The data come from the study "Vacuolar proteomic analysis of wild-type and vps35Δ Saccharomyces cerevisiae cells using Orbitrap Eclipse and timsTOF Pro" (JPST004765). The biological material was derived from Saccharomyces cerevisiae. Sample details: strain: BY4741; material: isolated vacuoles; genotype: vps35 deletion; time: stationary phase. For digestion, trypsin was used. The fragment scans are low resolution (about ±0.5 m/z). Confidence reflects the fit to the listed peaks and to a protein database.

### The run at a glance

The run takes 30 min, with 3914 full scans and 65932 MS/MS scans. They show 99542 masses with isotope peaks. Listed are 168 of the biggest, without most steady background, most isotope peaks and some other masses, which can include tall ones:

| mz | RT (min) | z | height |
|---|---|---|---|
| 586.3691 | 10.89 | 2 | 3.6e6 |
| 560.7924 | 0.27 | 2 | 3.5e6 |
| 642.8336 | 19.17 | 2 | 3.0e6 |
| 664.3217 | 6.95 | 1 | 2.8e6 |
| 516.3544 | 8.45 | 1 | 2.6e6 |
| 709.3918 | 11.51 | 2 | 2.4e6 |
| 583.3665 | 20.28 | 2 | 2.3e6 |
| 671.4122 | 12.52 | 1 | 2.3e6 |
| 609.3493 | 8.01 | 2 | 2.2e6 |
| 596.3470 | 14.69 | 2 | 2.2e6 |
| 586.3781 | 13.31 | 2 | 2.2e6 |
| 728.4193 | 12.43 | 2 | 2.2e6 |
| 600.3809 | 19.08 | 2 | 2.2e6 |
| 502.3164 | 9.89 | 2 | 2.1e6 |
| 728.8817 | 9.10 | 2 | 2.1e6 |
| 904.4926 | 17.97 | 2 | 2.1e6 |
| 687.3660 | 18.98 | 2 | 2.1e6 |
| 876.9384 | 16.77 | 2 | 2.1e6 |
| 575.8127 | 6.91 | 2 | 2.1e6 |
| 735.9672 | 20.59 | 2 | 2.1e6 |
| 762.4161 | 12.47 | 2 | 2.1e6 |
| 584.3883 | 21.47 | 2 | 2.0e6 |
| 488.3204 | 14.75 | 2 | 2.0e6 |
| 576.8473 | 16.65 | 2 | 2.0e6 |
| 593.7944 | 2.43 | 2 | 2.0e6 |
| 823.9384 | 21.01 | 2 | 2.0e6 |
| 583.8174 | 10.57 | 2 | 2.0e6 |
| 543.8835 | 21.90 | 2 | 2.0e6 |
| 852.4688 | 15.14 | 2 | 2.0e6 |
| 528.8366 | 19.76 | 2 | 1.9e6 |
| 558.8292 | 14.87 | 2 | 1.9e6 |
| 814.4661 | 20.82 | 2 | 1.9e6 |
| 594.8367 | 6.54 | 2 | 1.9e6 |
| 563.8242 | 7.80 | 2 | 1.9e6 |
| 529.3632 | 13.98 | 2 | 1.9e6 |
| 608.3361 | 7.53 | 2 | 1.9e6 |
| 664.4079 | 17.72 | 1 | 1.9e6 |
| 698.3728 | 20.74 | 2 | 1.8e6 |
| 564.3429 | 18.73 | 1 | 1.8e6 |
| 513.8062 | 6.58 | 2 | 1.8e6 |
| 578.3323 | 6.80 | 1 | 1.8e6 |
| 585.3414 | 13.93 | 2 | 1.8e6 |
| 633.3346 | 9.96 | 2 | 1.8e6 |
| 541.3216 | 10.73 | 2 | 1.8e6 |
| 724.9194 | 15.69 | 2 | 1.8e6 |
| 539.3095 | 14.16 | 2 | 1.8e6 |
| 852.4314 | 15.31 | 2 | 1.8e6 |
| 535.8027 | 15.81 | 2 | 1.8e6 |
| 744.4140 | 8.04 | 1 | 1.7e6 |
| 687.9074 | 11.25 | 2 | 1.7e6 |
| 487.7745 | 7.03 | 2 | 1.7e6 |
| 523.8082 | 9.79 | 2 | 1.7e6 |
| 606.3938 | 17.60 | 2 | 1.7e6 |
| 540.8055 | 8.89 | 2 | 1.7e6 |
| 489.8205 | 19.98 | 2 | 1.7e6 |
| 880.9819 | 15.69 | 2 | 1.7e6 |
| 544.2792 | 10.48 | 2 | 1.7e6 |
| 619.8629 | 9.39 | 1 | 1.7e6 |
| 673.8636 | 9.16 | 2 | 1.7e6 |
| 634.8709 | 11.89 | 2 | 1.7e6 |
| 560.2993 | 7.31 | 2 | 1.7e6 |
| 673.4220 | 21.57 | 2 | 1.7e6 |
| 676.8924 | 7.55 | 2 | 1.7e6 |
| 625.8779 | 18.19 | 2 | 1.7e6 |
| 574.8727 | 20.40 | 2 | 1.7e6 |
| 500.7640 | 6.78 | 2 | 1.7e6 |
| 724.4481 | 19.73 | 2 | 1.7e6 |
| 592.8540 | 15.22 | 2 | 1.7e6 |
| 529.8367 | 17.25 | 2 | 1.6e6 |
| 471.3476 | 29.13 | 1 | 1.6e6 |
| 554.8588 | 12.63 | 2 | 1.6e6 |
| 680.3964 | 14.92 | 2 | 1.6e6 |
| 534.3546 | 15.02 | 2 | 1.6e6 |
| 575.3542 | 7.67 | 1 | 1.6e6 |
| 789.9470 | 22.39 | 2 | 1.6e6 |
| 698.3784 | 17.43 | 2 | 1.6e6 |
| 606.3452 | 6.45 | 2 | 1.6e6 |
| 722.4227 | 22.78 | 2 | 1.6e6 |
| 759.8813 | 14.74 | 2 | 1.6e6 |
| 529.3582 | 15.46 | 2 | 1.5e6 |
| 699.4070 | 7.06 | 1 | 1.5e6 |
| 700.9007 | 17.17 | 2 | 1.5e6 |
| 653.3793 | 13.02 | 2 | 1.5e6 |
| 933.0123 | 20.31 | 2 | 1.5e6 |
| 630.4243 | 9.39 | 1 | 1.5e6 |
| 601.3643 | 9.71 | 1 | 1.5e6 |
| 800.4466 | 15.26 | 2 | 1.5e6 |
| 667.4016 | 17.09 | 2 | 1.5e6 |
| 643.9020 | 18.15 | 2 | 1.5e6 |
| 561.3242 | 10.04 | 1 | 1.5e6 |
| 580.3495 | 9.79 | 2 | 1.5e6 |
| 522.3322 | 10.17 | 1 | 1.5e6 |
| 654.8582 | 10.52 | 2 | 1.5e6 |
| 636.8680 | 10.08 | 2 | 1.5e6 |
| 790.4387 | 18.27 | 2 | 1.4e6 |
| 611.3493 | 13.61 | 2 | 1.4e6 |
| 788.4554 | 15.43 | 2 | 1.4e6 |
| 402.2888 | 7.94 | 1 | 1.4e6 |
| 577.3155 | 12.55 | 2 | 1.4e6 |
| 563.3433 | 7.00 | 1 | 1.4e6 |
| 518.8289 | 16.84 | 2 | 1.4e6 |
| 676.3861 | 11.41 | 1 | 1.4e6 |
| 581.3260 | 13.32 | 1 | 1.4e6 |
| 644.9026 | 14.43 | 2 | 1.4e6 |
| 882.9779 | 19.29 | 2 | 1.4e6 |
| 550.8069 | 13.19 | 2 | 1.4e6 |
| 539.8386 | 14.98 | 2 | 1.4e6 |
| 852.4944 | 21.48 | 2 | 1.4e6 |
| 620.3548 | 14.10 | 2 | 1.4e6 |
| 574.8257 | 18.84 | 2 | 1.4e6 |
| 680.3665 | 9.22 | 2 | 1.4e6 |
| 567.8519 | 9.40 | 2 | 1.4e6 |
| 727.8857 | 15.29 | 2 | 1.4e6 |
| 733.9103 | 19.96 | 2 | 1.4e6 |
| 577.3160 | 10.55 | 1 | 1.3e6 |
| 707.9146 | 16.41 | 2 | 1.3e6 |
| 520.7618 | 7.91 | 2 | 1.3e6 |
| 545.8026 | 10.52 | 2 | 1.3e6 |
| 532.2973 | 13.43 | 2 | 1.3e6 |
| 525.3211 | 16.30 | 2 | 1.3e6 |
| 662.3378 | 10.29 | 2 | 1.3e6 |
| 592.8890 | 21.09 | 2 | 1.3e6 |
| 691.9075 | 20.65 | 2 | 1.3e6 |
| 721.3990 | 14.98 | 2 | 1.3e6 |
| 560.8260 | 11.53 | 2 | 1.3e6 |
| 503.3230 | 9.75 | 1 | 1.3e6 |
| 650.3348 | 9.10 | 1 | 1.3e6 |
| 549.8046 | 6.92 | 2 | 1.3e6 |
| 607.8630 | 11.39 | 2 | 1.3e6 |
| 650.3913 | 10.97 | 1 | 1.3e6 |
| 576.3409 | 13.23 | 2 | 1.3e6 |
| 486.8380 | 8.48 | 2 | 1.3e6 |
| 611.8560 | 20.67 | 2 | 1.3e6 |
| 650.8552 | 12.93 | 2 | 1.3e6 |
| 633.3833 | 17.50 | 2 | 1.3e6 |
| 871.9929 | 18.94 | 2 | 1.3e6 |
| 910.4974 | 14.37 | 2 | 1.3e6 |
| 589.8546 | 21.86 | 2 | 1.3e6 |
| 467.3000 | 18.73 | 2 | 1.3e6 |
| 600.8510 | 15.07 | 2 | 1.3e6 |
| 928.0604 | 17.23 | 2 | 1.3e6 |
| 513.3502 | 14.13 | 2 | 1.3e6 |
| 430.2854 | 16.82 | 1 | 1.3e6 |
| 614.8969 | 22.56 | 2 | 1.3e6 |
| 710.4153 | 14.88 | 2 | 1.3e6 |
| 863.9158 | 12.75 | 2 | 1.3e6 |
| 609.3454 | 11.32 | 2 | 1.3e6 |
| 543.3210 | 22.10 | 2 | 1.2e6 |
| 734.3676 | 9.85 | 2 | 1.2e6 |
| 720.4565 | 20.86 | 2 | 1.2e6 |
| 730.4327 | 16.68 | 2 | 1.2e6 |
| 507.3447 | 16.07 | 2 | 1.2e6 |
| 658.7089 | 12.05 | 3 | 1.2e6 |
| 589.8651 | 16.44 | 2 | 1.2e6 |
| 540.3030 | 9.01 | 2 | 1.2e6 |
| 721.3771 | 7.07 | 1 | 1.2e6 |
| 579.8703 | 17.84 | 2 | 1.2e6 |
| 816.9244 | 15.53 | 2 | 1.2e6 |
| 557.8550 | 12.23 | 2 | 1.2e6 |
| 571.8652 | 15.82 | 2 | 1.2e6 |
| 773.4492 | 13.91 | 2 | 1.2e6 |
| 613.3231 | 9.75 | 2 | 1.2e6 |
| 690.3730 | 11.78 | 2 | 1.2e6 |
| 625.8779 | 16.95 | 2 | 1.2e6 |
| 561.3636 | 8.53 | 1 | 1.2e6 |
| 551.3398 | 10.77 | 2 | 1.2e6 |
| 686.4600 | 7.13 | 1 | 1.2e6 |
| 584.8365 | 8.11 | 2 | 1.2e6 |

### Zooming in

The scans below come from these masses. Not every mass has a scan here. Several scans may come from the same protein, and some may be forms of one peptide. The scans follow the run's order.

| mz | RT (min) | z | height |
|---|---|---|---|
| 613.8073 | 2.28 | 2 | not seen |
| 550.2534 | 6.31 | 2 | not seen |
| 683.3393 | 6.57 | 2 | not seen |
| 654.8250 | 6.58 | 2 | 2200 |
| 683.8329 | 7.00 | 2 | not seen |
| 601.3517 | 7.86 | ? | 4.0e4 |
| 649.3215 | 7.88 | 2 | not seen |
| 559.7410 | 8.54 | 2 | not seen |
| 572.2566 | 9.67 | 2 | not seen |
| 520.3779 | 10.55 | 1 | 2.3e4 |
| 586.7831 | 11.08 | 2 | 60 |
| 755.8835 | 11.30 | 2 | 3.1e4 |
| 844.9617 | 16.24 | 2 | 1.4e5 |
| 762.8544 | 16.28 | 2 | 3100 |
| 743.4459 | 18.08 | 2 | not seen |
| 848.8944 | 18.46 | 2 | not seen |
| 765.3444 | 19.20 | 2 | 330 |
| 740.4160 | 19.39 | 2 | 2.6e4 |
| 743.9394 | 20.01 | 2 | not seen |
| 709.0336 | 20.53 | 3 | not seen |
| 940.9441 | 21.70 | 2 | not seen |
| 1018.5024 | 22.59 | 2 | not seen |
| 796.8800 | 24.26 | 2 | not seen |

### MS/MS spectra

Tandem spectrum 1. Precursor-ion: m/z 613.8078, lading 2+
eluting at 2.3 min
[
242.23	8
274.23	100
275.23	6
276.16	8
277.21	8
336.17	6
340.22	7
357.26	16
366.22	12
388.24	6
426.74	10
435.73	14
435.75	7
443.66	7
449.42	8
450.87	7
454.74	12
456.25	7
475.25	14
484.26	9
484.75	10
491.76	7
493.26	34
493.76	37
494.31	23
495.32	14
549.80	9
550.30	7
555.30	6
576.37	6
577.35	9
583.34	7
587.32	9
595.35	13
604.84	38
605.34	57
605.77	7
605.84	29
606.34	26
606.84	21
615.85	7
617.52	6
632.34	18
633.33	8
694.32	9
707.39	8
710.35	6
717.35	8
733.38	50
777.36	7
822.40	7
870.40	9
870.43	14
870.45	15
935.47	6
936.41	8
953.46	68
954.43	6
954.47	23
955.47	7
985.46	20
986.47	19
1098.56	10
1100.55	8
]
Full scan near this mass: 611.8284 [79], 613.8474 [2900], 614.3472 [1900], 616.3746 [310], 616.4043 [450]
Fragment ions: 242.23 b2 | 274.23 y2 | 340.22 b3-NH3 | 357.26 b3 | 426.74 y7-H2O++ | 435.73 y7++ | 484.26 y8-H2O++ | 493.26 y8++ | 494.31 b4 | 549.80 y9++ | 577.35 b5-H2O | 595.35 b5 | 604.84 precursor-H2O++ | 632.34 y5 | 633.33 y5 isotope | 707.39 b6-NH3 | 733.38 y6 | 870.45 y7 | 935.47 b8-H2O | 936.41 b8-NH3 | 953.46 b8 | 954.43 b8 isotope | 985.46 y8 | 1098.56 y9
Possible sequences: {"KLDHTENDVR": 0.99}

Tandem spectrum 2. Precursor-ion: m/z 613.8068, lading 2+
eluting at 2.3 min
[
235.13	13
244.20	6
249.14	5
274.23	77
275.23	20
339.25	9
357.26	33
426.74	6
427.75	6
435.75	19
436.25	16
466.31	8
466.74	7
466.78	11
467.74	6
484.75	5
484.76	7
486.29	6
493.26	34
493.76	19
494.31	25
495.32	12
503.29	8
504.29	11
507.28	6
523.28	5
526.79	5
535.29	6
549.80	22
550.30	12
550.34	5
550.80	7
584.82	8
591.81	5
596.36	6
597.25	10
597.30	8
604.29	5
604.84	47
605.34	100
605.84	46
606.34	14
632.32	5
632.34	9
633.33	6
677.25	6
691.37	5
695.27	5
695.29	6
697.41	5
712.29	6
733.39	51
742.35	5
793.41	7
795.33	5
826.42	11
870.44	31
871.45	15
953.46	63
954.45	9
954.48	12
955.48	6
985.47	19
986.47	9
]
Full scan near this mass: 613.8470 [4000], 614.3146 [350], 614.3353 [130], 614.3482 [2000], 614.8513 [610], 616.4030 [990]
The same precursor as scan 1 and at about the same time. Shared peaks include scan 1's y2, y5, y6, y7, y7++, y8, y8++ and y9++.
Fragment ions: 274.23 y2 | 339.25 b3-H2O | 357.26 b3 | 435.75 y7++ | 466.31 a4 | 486.29 y4-NH3 | 493.26 y8++ | 494.31 b4 | 503.29 y4 | 549.80 y9++ | 604.84 precursor-H2O++ | 632.34 y5 | 733.39 y6 | 870.44 y7 | 871.45 y7 isotope | 953.46 b8 | 954.45 b8 isotope | 985.47 y8 | 986.47 y8 isotope
Possible sequences: {"KLDHTENDVR": 0.99}

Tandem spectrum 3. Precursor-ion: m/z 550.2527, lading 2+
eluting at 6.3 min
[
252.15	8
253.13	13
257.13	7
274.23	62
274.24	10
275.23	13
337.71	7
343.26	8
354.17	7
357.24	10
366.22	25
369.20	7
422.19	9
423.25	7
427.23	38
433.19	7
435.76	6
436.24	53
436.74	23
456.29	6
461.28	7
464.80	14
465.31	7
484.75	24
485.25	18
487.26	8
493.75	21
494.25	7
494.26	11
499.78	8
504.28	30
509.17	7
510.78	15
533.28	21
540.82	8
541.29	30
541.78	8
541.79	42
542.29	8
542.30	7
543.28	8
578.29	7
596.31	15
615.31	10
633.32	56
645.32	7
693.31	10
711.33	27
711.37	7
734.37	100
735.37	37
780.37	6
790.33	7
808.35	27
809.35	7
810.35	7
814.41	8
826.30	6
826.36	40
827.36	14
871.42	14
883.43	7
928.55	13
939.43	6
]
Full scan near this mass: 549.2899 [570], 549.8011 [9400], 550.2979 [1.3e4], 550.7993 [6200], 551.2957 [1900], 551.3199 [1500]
Relative to scan 2, this peptide measures about 127.11 Da lighter. Recurring here: scan 2's y2, y7++ and y8++. Shifted by that mass: that scan's b8 to 826.36 (b7 here).
Fragment ions: 257.13 y2-NH3 | 274.23 y2 | 366.22 b3 | 436.24 y7++ | 487.26 y4-NH3 | 493.75 y8++ | 504.28 y4 | 541.29 precursor-H2O++ | 578.29 b5-H2O | 596.31 b5 | 615.31 y5-H2O | 633.32 y5 | 693.31 b6-H2O | 711.33 b6 | 734.37 y6 | 735.37 y6 isotope | 808.35 b7-H2O | 826.36 b7 | 827.36 b7 isotope | 871.42 y7
Possible sequences: {"LDHTEN(deam)DVR": 0.98}

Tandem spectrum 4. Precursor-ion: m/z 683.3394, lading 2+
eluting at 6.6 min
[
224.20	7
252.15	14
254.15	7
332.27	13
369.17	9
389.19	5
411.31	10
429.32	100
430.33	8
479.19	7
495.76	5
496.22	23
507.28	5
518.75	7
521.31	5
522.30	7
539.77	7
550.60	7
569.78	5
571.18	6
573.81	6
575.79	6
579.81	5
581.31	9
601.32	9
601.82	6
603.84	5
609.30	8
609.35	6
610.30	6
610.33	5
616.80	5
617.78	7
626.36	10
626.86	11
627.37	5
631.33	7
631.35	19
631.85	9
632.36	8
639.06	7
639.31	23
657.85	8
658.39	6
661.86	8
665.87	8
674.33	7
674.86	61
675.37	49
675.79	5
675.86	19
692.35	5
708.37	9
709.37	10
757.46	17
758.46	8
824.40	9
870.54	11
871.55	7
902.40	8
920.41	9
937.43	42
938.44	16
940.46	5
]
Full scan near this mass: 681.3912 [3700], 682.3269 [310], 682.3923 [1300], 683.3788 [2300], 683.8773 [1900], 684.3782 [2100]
Fragment ions: 224.20 a2 | 252.15 b2 | 332.27 y2 | 411.31 y3-H2O | 429.32 y3 | 430.33 y3 isotope | 479.19 b4-NH3 | 496.22 b4 | 581.31 a5 | 609.30 b5 | 626.36 y10++ | 658.39 y5 | 708.37 b6 | 757.46 y6 | 758.46 y6 isotope | 870.54 y7 | 871.55 y7 isotope | 920.41 b8-NH3 | 937.43 b8 | 938.44 b8 isotope
Possible sequences: {"NHDEIVNDPK(cam)K": 0.70}

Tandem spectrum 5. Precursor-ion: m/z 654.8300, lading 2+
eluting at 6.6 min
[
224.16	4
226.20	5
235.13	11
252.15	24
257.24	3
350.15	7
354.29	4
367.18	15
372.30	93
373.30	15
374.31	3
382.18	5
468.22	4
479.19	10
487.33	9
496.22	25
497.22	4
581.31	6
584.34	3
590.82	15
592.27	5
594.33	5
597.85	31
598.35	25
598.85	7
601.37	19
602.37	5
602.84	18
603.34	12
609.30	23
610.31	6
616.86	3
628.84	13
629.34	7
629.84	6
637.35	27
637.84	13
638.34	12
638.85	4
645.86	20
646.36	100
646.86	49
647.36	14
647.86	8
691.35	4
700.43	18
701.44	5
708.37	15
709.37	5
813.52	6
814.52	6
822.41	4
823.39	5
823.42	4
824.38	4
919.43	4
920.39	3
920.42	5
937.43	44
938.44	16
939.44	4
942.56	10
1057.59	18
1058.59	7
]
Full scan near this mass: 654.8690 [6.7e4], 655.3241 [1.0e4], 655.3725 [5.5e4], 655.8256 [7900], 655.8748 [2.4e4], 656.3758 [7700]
Fragment ions: 224.16 a2 | 235.13 b2-NH3 | 252.15 b2 | 257.24 y2-H2O | 350.15 b3-NH3 | 354.29 y3-H2O | 367.18 b3 | 372.30 y3 | 373.30 y3 isotope | 468.22 a4 | 479.19 b4-NH3 | 487.33 y4 | 496.22 b4 | 497.22 b4 isotope | 581.31 a5 | 584.34 y5-NH3 | 592.27 b5-NH3 | 597.85 y10++ | 601.37 y5 | 602.37 y5 isotope | 609.30 b5 | 610.31 b5 isotope | 645.86 precursor-H2O++ | 691.35 b6-NH3 | 700.43 y6 | 701.44 y6 isotope | 708.37 b6 | 709.37 b6 isotope | 813.52 y7 | 822.41 b7 | 919.43 b8-H2O | 920.42 b8-NH3 | 937.43 b8 | 938.44 b8 isotope | 942.56 y8 | 1057.59 y9 | 1058.59 y9 isotope
Possible sequences: {"NHDEIVNDPKK": 0.99}

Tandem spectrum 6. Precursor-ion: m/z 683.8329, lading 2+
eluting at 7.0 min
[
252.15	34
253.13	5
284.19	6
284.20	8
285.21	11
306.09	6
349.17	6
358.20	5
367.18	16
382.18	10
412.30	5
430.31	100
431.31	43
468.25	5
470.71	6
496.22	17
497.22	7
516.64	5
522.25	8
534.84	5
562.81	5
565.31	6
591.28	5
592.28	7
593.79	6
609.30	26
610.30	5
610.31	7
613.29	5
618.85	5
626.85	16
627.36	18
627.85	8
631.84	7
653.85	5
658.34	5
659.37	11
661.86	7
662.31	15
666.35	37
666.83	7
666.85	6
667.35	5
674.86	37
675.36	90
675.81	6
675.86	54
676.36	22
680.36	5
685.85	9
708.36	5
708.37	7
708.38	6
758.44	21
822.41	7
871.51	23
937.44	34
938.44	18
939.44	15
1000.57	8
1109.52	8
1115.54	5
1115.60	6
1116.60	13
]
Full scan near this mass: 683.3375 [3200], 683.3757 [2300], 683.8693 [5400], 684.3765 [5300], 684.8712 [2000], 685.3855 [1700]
Against scan 5, the neutral mass is about 58.01 Da heavier. The peaks in common include that scan's b2, b3, b4, b5, b6, b7 and b8. Shifted by that mass: scan 5's y3 to 430.31, y5 to 659.37, y6 to 758.44, y7 to 871.51, y8 to 1000.57.
Fragment ions: 252.15 b2 | 349.17 b3-H2O | 367.18 b3 | 412.30 y3-H2O | 430.31 y3 | 468.25 a4 | 496.22 b4 | 497.22 b4 isotope | 591.28 b5-H2O | 592.28 b5-NH3 | 609.30 b5 | 610.30 b5 isotope | 626.85 y10++ | 659.37 y5 | 674.86 precursor-H2O++ | 680.36 a6 | 708.37 b6 | 758.44 y6 | 822.41 b7 | 871.51 y7 | 937.44 b8 | 938.44 b8 isotope | 1000.57 y8 | 1115.60 y9
Possible sequences: {"NHDEIVNDPK(cm)K": 0.70}

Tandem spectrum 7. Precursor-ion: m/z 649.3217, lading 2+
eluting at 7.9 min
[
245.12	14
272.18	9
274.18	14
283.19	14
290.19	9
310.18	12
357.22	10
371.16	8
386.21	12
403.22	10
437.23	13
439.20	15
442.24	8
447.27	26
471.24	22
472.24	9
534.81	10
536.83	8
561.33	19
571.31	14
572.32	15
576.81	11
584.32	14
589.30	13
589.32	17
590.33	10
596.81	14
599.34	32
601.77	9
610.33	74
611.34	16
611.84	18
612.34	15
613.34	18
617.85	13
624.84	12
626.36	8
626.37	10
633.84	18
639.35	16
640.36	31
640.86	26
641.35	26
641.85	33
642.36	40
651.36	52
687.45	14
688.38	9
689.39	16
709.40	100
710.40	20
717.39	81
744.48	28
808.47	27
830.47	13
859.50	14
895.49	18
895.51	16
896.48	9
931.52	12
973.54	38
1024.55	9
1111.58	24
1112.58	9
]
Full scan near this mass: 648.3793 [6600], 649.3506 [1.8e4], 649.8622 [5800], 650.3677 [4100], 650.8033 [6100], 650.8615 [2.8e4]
Fragment ions: 245.12 y2-NH3 | 274.18 b2 | 386.21 b3-NH3 | 403.22 b3 | 447.27 y4 | 561.33 a5 | 571.31 b5-H2O | 572.32 b5-NH3 | 589.32 b5 | 610.33 y5 | 611.34 y5 isotope | 640.36 precursor-H2O++ | 709.40 y6 | 710.40 y6 isotope | 808.47 y7 | 895.49 y8 | 1024.55 y9 | 1111.58 y10 | 1112.58 y10 isotope
Possible sequences: {"K(cm)SESVVYQGSR": 0.75}

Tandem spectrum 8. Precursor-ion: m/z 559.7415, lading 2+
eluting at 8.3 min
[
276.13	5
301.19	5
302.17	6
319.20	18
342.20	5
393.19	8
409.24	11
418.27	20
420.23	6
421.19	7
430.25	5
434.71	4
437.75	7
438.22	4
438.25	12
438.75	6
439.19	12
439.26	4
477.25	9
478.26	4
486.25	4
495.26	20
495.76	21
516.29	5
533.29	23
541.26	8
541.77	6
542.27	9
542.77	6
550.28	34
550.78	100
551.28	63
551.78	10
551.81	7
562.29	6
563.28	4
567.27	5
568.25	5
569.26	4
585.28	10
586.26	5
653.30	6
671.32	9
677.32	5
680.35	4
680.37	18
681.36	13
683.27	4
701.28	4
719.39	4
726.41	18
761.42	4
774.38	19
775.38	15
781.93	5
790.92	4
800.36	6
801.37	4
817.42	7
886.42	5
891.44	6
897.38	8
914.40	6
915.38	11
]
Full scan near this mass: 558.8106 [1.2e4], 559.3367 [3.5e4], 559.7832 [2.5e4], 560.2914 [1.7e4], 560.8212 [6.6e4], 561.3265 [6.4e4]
Fragment ions: 301.19 y3-H2O | 319.20 y3 | 409.24 y7++ | 418.27 y4 | 421.19 b4-H2O | 437.75 y8++ | 439.19 b4 | 495.26 y9++ | 516.29 y5-NH3 | 533.29 y5 | 550.78 precursor-H2O++ | 568.25 b5-H2O | 586.26 b5 | 680.37 y6 | 683.27 b6-H2O | 701.28 b6 | 817.42 y7 | 897.38 b8-H2O | 915.38 b8
Possible sequences: {"EN(deam)GHFDVDGK": 0.95}

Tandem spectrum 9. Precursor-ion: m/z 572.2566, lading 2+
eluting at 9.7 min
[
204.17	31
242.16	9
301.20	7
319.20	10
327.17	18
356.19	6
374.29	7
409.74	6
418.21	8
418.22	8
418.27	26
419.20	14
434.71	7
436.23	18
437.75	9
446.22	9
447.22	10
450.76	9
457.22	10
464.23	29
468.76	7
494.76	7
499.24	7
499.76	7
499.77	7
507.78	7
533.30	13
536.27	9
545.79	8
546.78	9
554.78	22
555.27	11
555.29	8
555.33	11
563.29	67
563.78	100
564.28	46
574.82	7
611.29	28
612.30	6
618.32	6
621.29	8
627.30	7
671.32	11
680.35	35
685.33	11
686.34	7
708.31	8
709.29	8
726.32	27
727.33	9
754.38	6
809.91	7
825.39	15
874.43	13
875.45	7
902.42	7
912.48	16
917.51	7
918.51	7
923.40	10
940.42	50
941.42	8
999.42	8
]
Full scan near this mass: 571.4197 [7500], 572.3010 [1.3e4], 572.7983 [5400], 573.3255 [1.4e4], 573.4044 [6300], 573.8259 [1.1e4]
Against scan 8, the neutral mass is about 25.03 Da heavier. Shared peaks include scan 8's y3, y4, y5, y6, y8++ and y9++. Shifted by that mass: scan 8's b4 to 464.23, b5 to 611.29, b6 to 726.32, b8 to 940.42.
Fragment ions: 204.17 y2 | 242.16 a2 | 301.20 y3-H2O | 319.20 y3 | 327.17 b3 | 418.27 y4 | 436.23 a4 | 437.75 y8++ | 446.22 b4-H2O | 447.22 b4-NH3 | 464.23 b4 | 494.76 y9++ | 499.24 b9++ | 533.30 y5 | 563.29 precursor-H2O++ | 611.29 b5 | 612.30 b5 isotope | 680.35 y6 | 708.31 b6-H2O | 709.29 b6-NH3 | 726.32 b6 | 727.33 b6 isotope | 825.39 b7 | 874.43 y8 | 875.45 y8 isotope | 923.40 b8-NH3 | 940.42 b8 | 941.42 b8 isotope
Possible sequences: {"(+26)-ENGHFDVDGK": 0.85}

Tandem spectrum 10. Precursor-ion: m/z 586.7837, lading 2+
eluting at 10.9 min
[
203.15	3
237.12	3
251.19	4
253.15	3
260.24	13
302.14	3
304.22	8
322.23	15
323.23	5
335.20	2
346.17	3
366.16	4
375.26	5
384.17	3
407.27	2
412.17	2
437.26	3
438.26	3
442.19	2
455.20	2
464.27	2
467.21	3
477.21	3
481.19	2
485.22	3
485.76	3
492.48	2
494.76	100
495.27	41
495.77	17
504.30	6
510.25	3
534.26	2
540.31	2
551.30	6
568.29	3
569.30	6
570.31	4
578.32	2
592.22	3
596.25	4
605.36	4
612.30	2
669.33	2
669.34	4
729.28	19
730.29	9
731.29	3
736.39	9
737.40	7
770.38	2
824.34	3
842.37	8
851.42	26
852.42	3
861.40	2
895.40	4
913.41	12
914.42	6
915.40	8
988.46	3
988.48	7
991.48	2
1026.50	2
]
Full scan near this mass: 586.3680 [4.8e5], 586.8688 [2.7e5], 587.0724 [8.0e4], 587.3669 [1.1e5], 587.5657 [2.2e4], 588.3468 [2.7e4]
Fragment ions: 260.24 y2 | 304.22 b3-H2O | 322.23 b3 | 375.26 y3 | 437.26 b4 | 494.76 y8++ | 504.30 y4 | 540.31 a5 | 568.29 b5 | 605.36 y5 | 669.34 b6 | 736.39 y6 | 770.38 a7 | 851.42 y7 | 852.42 y7 isotope | 895.40 b8-H2O | 913.41 b8 | 914.42 b8 isotope | 988.48 y8 | 1026.50 b9
Possible sequences: {"AIHDMTEDLK": 0.99}

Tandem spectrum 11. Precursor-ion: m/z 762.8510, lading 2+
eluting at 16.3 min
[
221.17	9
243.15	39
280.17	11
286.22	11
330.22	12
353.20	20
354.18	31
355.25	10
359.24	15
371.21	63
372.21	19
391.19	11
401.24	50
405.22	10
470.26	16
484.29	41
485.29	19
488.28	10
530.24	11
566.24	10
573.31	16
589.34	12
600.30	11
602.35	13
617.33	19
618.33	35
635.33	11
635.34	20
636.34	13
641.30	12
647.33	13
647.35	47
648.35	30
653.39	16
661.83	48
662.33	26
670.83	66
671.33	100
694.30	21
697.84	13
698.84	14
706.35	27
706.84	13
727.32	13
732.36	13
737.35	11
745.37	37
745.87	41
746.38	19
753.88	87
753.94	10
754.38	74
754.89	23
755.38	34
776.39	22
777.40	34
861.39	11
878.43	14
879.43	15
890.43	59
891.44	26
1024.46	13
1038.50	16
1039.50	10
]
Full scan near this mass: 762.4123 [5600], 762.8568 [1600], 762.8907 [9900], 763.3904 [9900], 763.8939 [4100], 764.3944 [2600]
Fragment ions: 243.15 y2 | 286.22 b3 | 353.20 y3-H2O | 354.18 y3-NH3 | 355.25 y3-NH3 isotope | 371.21 y3 | 372.21 y3 isotope | 401.24 b4 | 470.26 b5-H2O | 484.29 y4 | 488.28 b5 | 617.33 b6-H2O | 635.34 b6 | 647.35 y5 | 670.83 y11++ | 706.35 y12++ | 732.36 b7-NH3 | 753.88 precursor-H2O++ | 776.39 y6 | 861.39 b8-NH3 | 878.43 b8 | 890.43 y7 | 891.44 y7 isotope | 1024.46 b9-NH3
Possible sequences: {"LATDSFNEYIQSH": 0.99}

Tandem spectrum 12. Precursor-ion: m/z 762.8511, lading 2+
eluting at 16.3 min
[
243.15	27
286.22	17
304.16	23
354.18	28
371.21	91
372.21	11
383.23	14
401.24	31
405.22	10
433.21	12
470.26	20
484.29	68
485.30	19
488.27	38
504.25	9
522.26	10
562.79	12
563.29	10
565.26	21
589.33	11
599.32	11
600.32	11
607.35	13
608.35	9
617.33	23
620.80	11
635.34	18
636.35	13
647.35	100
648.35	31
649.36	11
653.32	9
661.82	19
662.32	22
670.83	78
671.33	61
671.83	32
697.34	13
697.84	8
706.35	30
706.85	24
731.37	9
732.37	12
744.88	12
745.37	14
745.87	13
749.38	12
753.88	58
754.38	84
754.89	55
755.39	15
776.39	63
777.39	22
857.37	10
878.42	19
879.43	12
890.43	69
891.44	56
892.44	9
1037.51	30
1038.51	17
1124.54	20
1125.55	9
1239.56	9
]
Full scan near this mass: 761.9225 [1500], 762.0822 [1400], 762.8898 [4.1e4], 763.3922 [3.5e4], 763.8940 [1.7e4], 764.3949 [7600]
Same precursor as scan 11 and at about the same time. Recurring here: scan 11's y2, y3, y4, y5, y6, y7, y11++ and y12++.
Fragment ions: 243.15 y2 | 286.22 b3 | 354.18 y3-NH3 | 371.21 y3 | 372.21 y3 isotope | 383.23 b4-H2O | 401.24 b4 | 470.26 b5-H2O | 484.29 y4 | 485.30 y4 isotope | 488.27 b5 | 562.79 y9++ | 607.35 a6 | 617.33 b6-H2O | 635.34 b6 | 647.35 y5 | 648.35 y5 isotope | 670.83 y11++ | 706.35 y12++ | 731.37 b7-H2O | 732.37 b7-NH3 | 749.38 b7 | 753.88 precursor-H2O++ | 776.39 y6 | 777.39 y6 isotope | 878.42 b8 | 879.43 b8 isotope | 890.43 y7 | 1037.51 y8 | 1038.51 y8 isotope | 1124.54 y9 | 1125.55 y9 isotope | 1239.56 y10
Possible sequences: {"LATDSFNEYIQSH": 0.99}

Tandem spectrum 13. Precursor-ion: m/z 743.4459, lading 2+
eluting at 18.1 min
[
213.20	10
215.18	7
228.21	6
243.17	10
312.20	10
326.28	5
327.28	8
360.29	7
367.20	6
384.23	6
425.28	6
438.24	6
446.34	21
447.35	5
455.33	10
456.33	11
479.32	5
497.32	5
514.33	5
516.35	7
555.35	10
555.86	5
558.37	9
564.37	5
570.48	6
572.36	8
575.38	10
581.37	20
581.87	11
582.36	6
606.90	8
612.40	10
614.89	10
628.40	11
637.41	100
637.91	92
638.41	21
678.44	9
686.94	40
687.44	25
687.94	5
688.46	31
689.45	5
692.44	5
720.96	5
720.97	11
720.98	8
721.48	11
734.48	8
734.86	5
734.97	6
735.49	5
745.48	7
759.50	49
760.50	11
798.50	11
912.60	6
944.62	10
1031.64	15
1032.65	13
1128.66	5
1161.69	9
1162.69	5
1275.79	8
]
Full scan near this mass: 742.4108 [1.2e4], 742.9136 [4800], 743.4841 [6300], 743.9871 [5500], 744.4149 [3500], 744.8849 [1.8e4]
Fragment ions: 213.20 b2 | 228.21 y2-H2O | 326.28 b3 | 446.34 y4 | 447.35 y4 isotope | 455.33 b4 | 456.33 b8++ | 514.33 a5 | 516.35 y9++ | 558.37 y5-NH3 | 564.37 b10++ | 575.38 y5 | 628.40 y11-H2O++ | 637.41 y11++ | 686.94 y12++ | 688.46 y6 | 689.45 y6 isotope | 734.48 precursor-H2O++ | 759.50 y7 | 760.50 y7 isotope | 798.50 b7 | 944.62 y8 | 1031.64 y9
Possible sequences: {"IVLESK(cam)AIESLVK": 0.90}

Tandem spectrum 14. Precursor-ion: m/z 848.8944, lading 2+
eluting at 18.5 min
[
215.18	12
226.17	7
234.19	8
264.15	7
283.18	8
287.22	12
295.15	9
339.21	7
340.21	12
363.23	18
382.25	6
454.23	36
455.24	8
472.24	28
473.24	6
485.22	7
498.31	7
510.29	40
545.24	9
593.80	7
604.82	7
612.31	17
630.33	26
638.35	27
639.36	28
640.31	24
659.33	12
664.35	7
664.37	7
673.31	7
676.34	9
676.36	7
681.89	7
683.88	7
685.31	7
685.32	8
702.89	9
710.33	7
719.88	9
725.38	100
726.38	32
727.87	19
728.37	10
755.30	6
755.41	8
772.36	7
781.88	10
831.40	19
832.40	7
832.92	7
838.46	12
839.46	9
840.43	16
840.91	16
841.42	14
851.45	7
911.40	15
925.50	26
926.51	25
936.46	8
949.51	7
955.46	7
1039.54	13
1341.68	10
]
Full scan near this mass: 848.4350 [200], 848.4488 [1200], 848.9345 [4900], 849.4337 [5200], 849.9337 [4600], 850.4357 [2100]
Fragment ions: 215.18 a2 | 226.17 b2-NH3 | 234.19 y2 | 339.21 b3-H2O | 340.21 b3-NH3 | 363.23 y3 | 454.23 b4-H2O | 472.24 b4 | 473.24 b4 isotope | 510.29 y4 | 630.33 a5 | 638.35 y5 | 725.38 y6 | 726.38 y6 isotope | 727.87 y12++ | 755.41 b6-NH3 | 772.36 b6 | 831.40 a7 | 838.46 y7 | 925.50 y8 | 955.46 b8-NH3 | 1039.54 y9
Possible sequences: {"ELNDWNSLSQFESK": 0.99}

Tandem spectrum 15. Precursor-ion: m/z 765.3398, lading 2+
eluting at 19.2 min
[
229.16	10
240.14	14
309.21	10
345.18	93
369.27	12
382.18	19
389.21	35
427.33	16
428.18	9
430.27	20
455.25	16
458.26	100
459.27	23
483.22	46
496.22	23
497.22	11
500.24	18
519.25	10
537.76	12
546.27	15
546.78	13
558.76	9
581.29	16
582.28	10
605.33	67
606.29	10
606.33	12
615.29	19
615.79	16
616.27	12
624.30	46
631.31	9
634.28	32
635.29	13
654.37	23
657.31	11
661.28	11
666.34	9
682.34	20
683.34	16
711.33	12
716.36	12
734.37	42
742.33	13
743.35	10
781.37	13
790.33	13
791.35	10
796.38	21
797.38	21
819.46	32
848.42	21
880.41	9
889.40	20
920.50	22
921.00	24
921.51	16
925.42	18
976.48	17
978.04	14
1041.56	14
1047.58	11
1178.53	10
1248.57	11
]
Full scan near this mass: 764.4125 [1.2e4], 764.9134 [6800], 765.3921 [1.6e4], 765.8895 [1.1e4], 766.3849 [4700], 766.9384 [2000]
Fragment ions: 345.18 b3 | 430.27 a4 | 458.26 b4 | 459.27 b4 isotope | 605.33 b5 | 606.29 b5 isotope | 682.34 y6 | 716.36 b6-H2O | 734.37 b6 | 796.38 y7 | 848.42 b7 | 925.42 y8 | 976.48 b8 | 1178.53 b10 | 1248.57 b11-NH3
Possible sequences: {"SQEIFENQDSSVF": 0.99}

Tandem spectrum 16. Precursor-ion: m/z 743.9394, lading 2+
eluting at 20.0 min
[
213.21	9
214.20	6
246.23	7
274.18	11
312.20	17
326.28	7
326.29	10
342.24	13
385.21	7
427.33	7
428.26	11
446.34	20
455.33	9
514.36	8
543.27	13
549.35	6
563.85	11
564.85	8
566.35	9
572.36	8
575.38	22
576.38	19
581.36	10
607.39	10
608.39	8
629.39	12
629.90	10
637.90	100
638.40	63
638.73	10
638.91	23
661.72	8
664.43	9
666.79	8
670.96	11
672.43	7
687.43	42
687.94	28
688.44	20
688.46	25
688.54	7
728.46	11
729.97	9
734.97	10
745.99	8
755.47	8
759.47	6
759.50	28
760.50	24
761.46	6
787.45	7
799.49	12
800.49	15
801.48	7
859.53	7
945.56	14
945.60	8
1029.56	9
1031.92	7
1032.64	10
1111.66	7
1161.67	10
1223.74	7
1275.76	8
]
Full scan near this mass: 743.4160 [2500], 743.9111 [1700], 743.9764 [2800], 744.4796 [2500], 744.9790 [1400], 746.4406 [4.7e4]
Against scan 13, this peptide measures about 0.99 Da heavier. Recurring here: scan 13's b3, b4, y4, y5, y6, y7, y11++ and y12++.
Fragment ions: 213.21 b2 | 246.23 y2 | 326.29 b3 | 342.24 y3-NH3 | 427.33 a4 | 428.26 y4-H2O | 446.34 y4 | 455.33 b4 | 514.36 a5 | 572.36 y10-H2O++ | 575.38 y5 | 581.36 y10++ | 637.90 y11++ | 670.96 b12++ | 687.43 y12++ | 688.46 y6 | 728.46 b6 | 734.97 precursor-H2O++ | 759.50 y7 | 799.49 b7 | 945.56 y8 | 1032.64 y9 | 1111.66 b10-NH3 | 1161.67 y10 | 1223.74 b11-H2O
Possible sequences: {"IVLESK(cm)AIESLVK": 0.75}

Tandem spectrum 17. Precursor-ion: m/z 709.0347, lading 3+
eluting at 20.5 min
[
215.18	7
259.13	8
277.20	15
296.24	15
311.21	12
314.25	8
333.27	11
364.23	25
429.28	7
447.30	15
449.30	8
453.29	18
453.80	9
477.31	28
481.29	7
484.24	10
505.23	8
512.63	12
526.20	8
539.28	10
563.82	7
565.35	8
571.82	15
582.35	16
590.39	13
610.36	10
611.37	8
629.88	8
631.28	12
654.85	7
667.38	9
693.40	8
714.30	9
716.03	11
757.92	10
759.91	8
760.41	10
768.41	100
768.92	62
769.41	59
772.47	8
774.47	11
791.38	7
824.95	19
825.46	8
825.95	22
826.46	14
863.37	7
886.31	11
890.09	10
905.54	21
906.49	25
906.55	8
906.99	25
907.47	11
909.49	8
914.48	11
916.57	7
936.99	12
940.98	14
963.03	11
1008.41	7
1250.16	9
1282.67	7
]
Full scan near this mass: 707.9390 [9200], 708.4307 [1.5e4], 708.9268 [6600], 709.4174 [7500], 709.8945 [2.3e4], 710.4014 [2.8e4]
Fragment ions: 296.24 b3-H2O | 314.25 b3 | 429.28 y4-H2O | 447.30 y4 | 449.30 a4 | 453.29 y8++ | 477.31 b4 | 590.39 b5 | 610.36 y5 | 768.41 y14++ | 774.47 b7 | 791.38 y7-NH3 | 824.95 y15++ | 905.54 y8 | 906.49 y16++ | 963.03 y17++
Possible sequences: {"LSIYLPSAMDEPVVYN(deam)GKK": 0.80}

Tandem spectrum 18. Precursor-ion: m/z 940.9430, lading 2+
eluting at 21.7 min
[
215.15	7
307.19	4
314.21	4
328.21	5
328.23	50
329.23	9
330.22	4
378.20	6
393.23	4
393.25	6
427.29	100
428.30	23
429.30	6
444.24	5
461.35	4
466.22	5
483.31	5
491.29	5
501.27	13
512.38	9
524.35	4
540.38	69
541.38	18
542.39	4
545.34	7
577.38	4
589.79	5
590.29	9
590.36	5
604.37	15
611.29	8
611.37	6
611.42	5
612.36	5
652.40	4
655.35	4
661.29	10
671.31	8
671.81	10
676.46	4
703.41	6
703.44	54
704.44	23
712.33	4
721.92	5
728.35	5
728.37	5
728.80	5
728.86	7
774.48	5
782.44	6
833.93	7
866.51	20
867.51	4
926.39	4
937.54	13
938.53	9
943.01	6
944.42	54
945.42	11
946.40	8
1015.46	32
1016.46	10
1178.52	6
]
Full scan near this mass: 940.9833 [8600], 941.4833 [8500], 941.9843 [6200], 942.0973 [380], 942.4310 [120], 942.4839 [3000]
Fragment ions: 215.15 b2 | 307.19 y2 | 328.23 b3 | 427.29 b4 | 428.30 b4 isotope | 444.24 y3 | 483.31 y4-H2O | 501.27 y4 | 512.38 a5 | 540.38 b5 | 541.38 b5 isotope | 589.79 y9++ | 661.29 y5 | 671.31 y10++ | 703.44 b6 | 704.44 b6 isotope | 833.93 y13++ | 866.51 b7 | 867.51 b7 isotope | 926.39 y7-H2O | 937.54 b8 | 938.53 b8 isotope | 944.42 y7 | 945.42 y7 isotope | 1015.46 y8 | 1016.46 y8 isotope | 1178.52 y9
Possible sequences: {"DVLVLYYAPWC(cam)GHC(cam)K": 0.99}

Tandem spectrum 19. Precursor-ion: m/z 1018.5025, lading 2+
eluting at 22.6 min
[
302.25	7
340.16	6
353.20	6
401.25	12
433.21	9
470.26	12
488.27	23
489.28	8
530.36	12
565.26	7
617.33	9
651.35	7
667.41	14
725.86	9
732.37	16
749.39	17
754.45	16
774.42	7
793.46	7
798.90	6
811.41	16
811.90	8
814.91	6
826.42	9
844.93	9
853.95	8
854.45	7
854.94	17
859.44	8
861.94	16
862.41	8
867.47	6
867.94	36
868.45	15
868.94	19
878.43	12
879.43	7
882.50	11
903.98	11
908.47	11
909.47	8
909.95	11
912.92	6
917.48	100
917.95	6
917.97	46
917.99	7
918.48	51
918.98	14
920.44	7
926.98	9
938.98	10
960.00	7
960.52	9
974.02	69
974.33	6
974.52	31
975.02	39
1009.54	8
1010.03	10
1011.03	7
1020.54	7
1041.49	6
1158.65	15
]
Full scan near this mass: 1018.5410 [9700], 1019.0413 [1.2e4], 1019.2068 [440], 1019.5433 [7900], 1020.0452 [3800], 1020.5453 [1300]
Against scan 12, the neutral mass is about 511.30 Da heavier. The peaks in common include that scan's b4, b5, b7 and b8. Moved by the same mass: that scan's y2 to 754.45 (y7 here), y3 to 882.50 (y8 here), y5 to 1158.65 (y10 here).
Fragment ions: 302.25 y3 | 401.25 b4 | 470.26 b5-H2O | 488.27 b5 | 489.28 b5 isotope | 530.36 y5 | 617.33 b6-H2O | 667.41 y6 | 732.37 b7-NH3 | 749.39 b7 | 754.45 y7 | 811.41 b14++ | 867.94 b15++ | 878.43 b8 | 879.43 b8 isotope | 882.50 y8 | 917.48 b16++ or y16-H2O++ | 974.02 b17++ | 1009.54 precursor-H2O++ | 1041.49 b9 | 1158.65 y10
Possible sequences: {"LATDSFNEYIQSHDLVLA": 0.99}

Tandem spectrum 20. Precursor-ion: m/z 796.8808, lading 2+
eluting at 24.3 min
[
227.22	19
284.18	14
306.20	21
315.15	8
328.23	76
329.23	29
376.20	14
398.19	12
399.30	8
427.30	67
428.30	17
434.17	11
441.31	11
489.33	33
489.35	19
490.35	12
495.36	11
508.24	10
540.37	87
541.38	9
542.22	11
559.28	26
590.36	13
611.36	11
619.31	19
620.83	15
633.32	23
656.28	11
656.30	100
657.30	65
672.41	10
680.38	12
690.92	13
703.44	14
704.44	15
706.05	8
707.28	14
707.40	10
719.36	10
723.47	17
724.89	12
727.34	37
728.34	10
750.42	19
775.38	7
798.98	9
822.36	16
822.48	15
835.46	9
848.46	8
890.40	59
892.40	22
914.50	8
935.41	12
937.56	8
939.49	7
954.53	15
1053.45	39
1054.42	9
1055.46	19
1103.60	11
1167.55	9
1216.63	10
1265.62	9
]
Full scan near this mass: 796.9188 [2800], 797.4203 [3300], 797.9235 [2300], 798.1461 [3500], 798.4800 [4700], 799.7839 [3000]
Against scan 18, the neutral mass is about 288.12 Da lighter. Recurring here: scan 18's b3, b4, b5, b6 and b8. Shifted by that mass: that scan's y7 to 656.30 (y5 here), y8 to 727.34 (y6 here), y9 to 890.40 (y7 here).
Fragment ions: 328.23 b3 | 427.30 b4 | 428.30 b4 isotope | 540.37 b5 | 541.38 b5 isotope | 559.28 y4 | 633.32 y10++ | 656.30 y5 | 703.44 b6 | 727.34 y6 | 728.34 y6 isotope | 848.46 b7-H2O | 890.40 y7 | 937.56 b8 | 1053.45 y8 | 1054.42 y8 isotope | 1265.62 y10
Possible sequences: {"DVLVLYYAPWC(cam)GH": 0.99}

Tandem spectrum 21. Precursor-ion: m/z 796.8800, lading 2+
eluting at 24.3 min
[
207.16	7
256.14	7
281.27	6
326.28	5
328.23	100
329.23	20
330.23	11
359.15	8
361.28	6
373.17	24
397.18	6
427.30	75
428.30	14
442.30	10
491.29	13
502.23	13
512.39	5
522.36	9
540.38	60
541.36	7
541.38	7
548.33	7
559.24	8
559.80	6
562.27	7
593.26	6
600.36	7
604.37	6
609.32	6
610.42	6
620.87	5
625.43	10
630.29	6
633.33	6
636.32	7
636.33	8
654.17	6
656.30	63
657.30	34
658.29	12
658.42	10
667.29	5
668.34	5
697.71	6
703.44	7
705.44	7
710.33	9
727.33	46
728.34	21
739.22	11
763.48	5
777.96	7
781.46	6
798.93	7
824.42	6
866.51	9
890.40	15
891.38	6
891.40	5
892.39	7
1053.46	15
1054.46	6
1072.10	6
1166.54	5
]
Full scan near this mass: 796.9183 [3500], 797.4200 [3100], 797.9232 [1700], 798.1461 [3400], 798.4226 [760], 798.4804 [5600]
Same precursor as scan 20 and at about the same time. The peaks in common include scan 20's b5, b6, y4, y5, y6, y7, y8 and y10++.
Fragment ions: 328.23 b3 | 373.17 y3 | 427.30 b4 | 428.30 b4 isotope | 512.39 a5 | 522.36 b5-H2O | 540.38 b5 | 541.36 b5 isotope | 559.24 y4 | 633.33 y10++ | 656.30 y5 | 657.30 y5 isotope | 703.44 b6 | 727.33 y6 | 728.34 y6 isotope | 866.51 b7 | 890.40 y7 | 891.38 y7 isotope | 1053.46 y8 | 1054.46 y8 isotope | 1166.54 y9
Possible sequences: {"DVLVLYYAPWC(cam)GH": 0.99}

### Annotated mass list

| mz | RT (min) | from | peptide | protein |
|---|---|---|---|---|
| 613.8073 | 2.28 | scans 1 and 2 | KLDHTENDVR | PDI1 |
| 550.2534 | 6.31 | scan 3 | LDHTEN(deam)DVR | PDI1 |
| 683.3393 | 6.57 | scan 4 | NHDEIVNDPK(cam)K (uncertain) | PDI1, if the peptide is right |
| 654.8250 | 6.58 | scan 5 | NHDEIVNDPKK | PDI1 |
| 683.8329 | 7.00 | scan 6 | NHDEIVNDPK(cm)K (uncertain) | PDI1, if the peptide is right |
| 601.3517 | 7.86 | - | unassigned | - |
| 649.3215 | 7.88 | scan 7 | K(cm)SESVVYQGSR (uncertain) | PDI1, if the peptide is right |
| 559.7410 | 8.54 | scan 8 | EN(deam)GHFDVDGK | PDI1 |
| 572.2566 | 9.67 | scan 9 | (+26)-ENGHFDVDGK | PDI1 |
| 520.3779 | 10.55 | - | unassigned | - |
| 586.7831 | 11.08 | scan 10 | AIHDMTEDLK | PDI1 |
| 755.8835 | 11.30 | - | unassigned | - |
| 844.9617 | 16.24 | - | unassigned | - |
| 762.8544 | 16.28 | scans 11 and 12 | LATDSFNEYIQSH | PDI1 |
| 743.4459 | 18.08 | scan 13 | IVLESK(cam)AIESLVK | PDI1 |
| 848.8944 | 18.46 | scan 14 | ELNDWNSLSQFESK | ARP8 |
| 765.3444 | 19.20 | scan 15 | SQEIFENQDSSVF | PDI1 |
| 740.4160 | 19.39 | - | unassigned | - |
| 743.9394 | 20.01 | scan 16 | IVLESK(cm)AIESLVK (uncertain) | PDI1, if the peptide is right |
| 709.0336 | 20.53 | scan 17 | LSIYLPSAMDEPVVYN(deam)GKK (uncertain) | PDI1, if the peptide is right |
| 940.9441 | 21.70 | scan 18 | DVLVLYYAPWC(cam)GHC(cam)K | PDI1 |
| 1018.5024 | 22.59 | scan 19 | LATDSFNEYIQSHDLVLA | PDI1 |
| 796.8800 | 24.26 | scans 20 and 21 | DVLVLYYAPWC(cam)GH | PDI1 |

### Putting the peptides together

- Scans 1, 2, 3, 5, 8, 9, 10, 11, 12, 13, 15, 18, 19, 20 and 21: 11 peptides of Protein disulfide-isomerase (PDI1, P17967). These scans cover residues 37-54, 315-324, 342-354, 367-379, 385-410, 434-443 and 482-491 of its 522 residues. Scans 4, 6, 7, 16 and 17 may belong here too.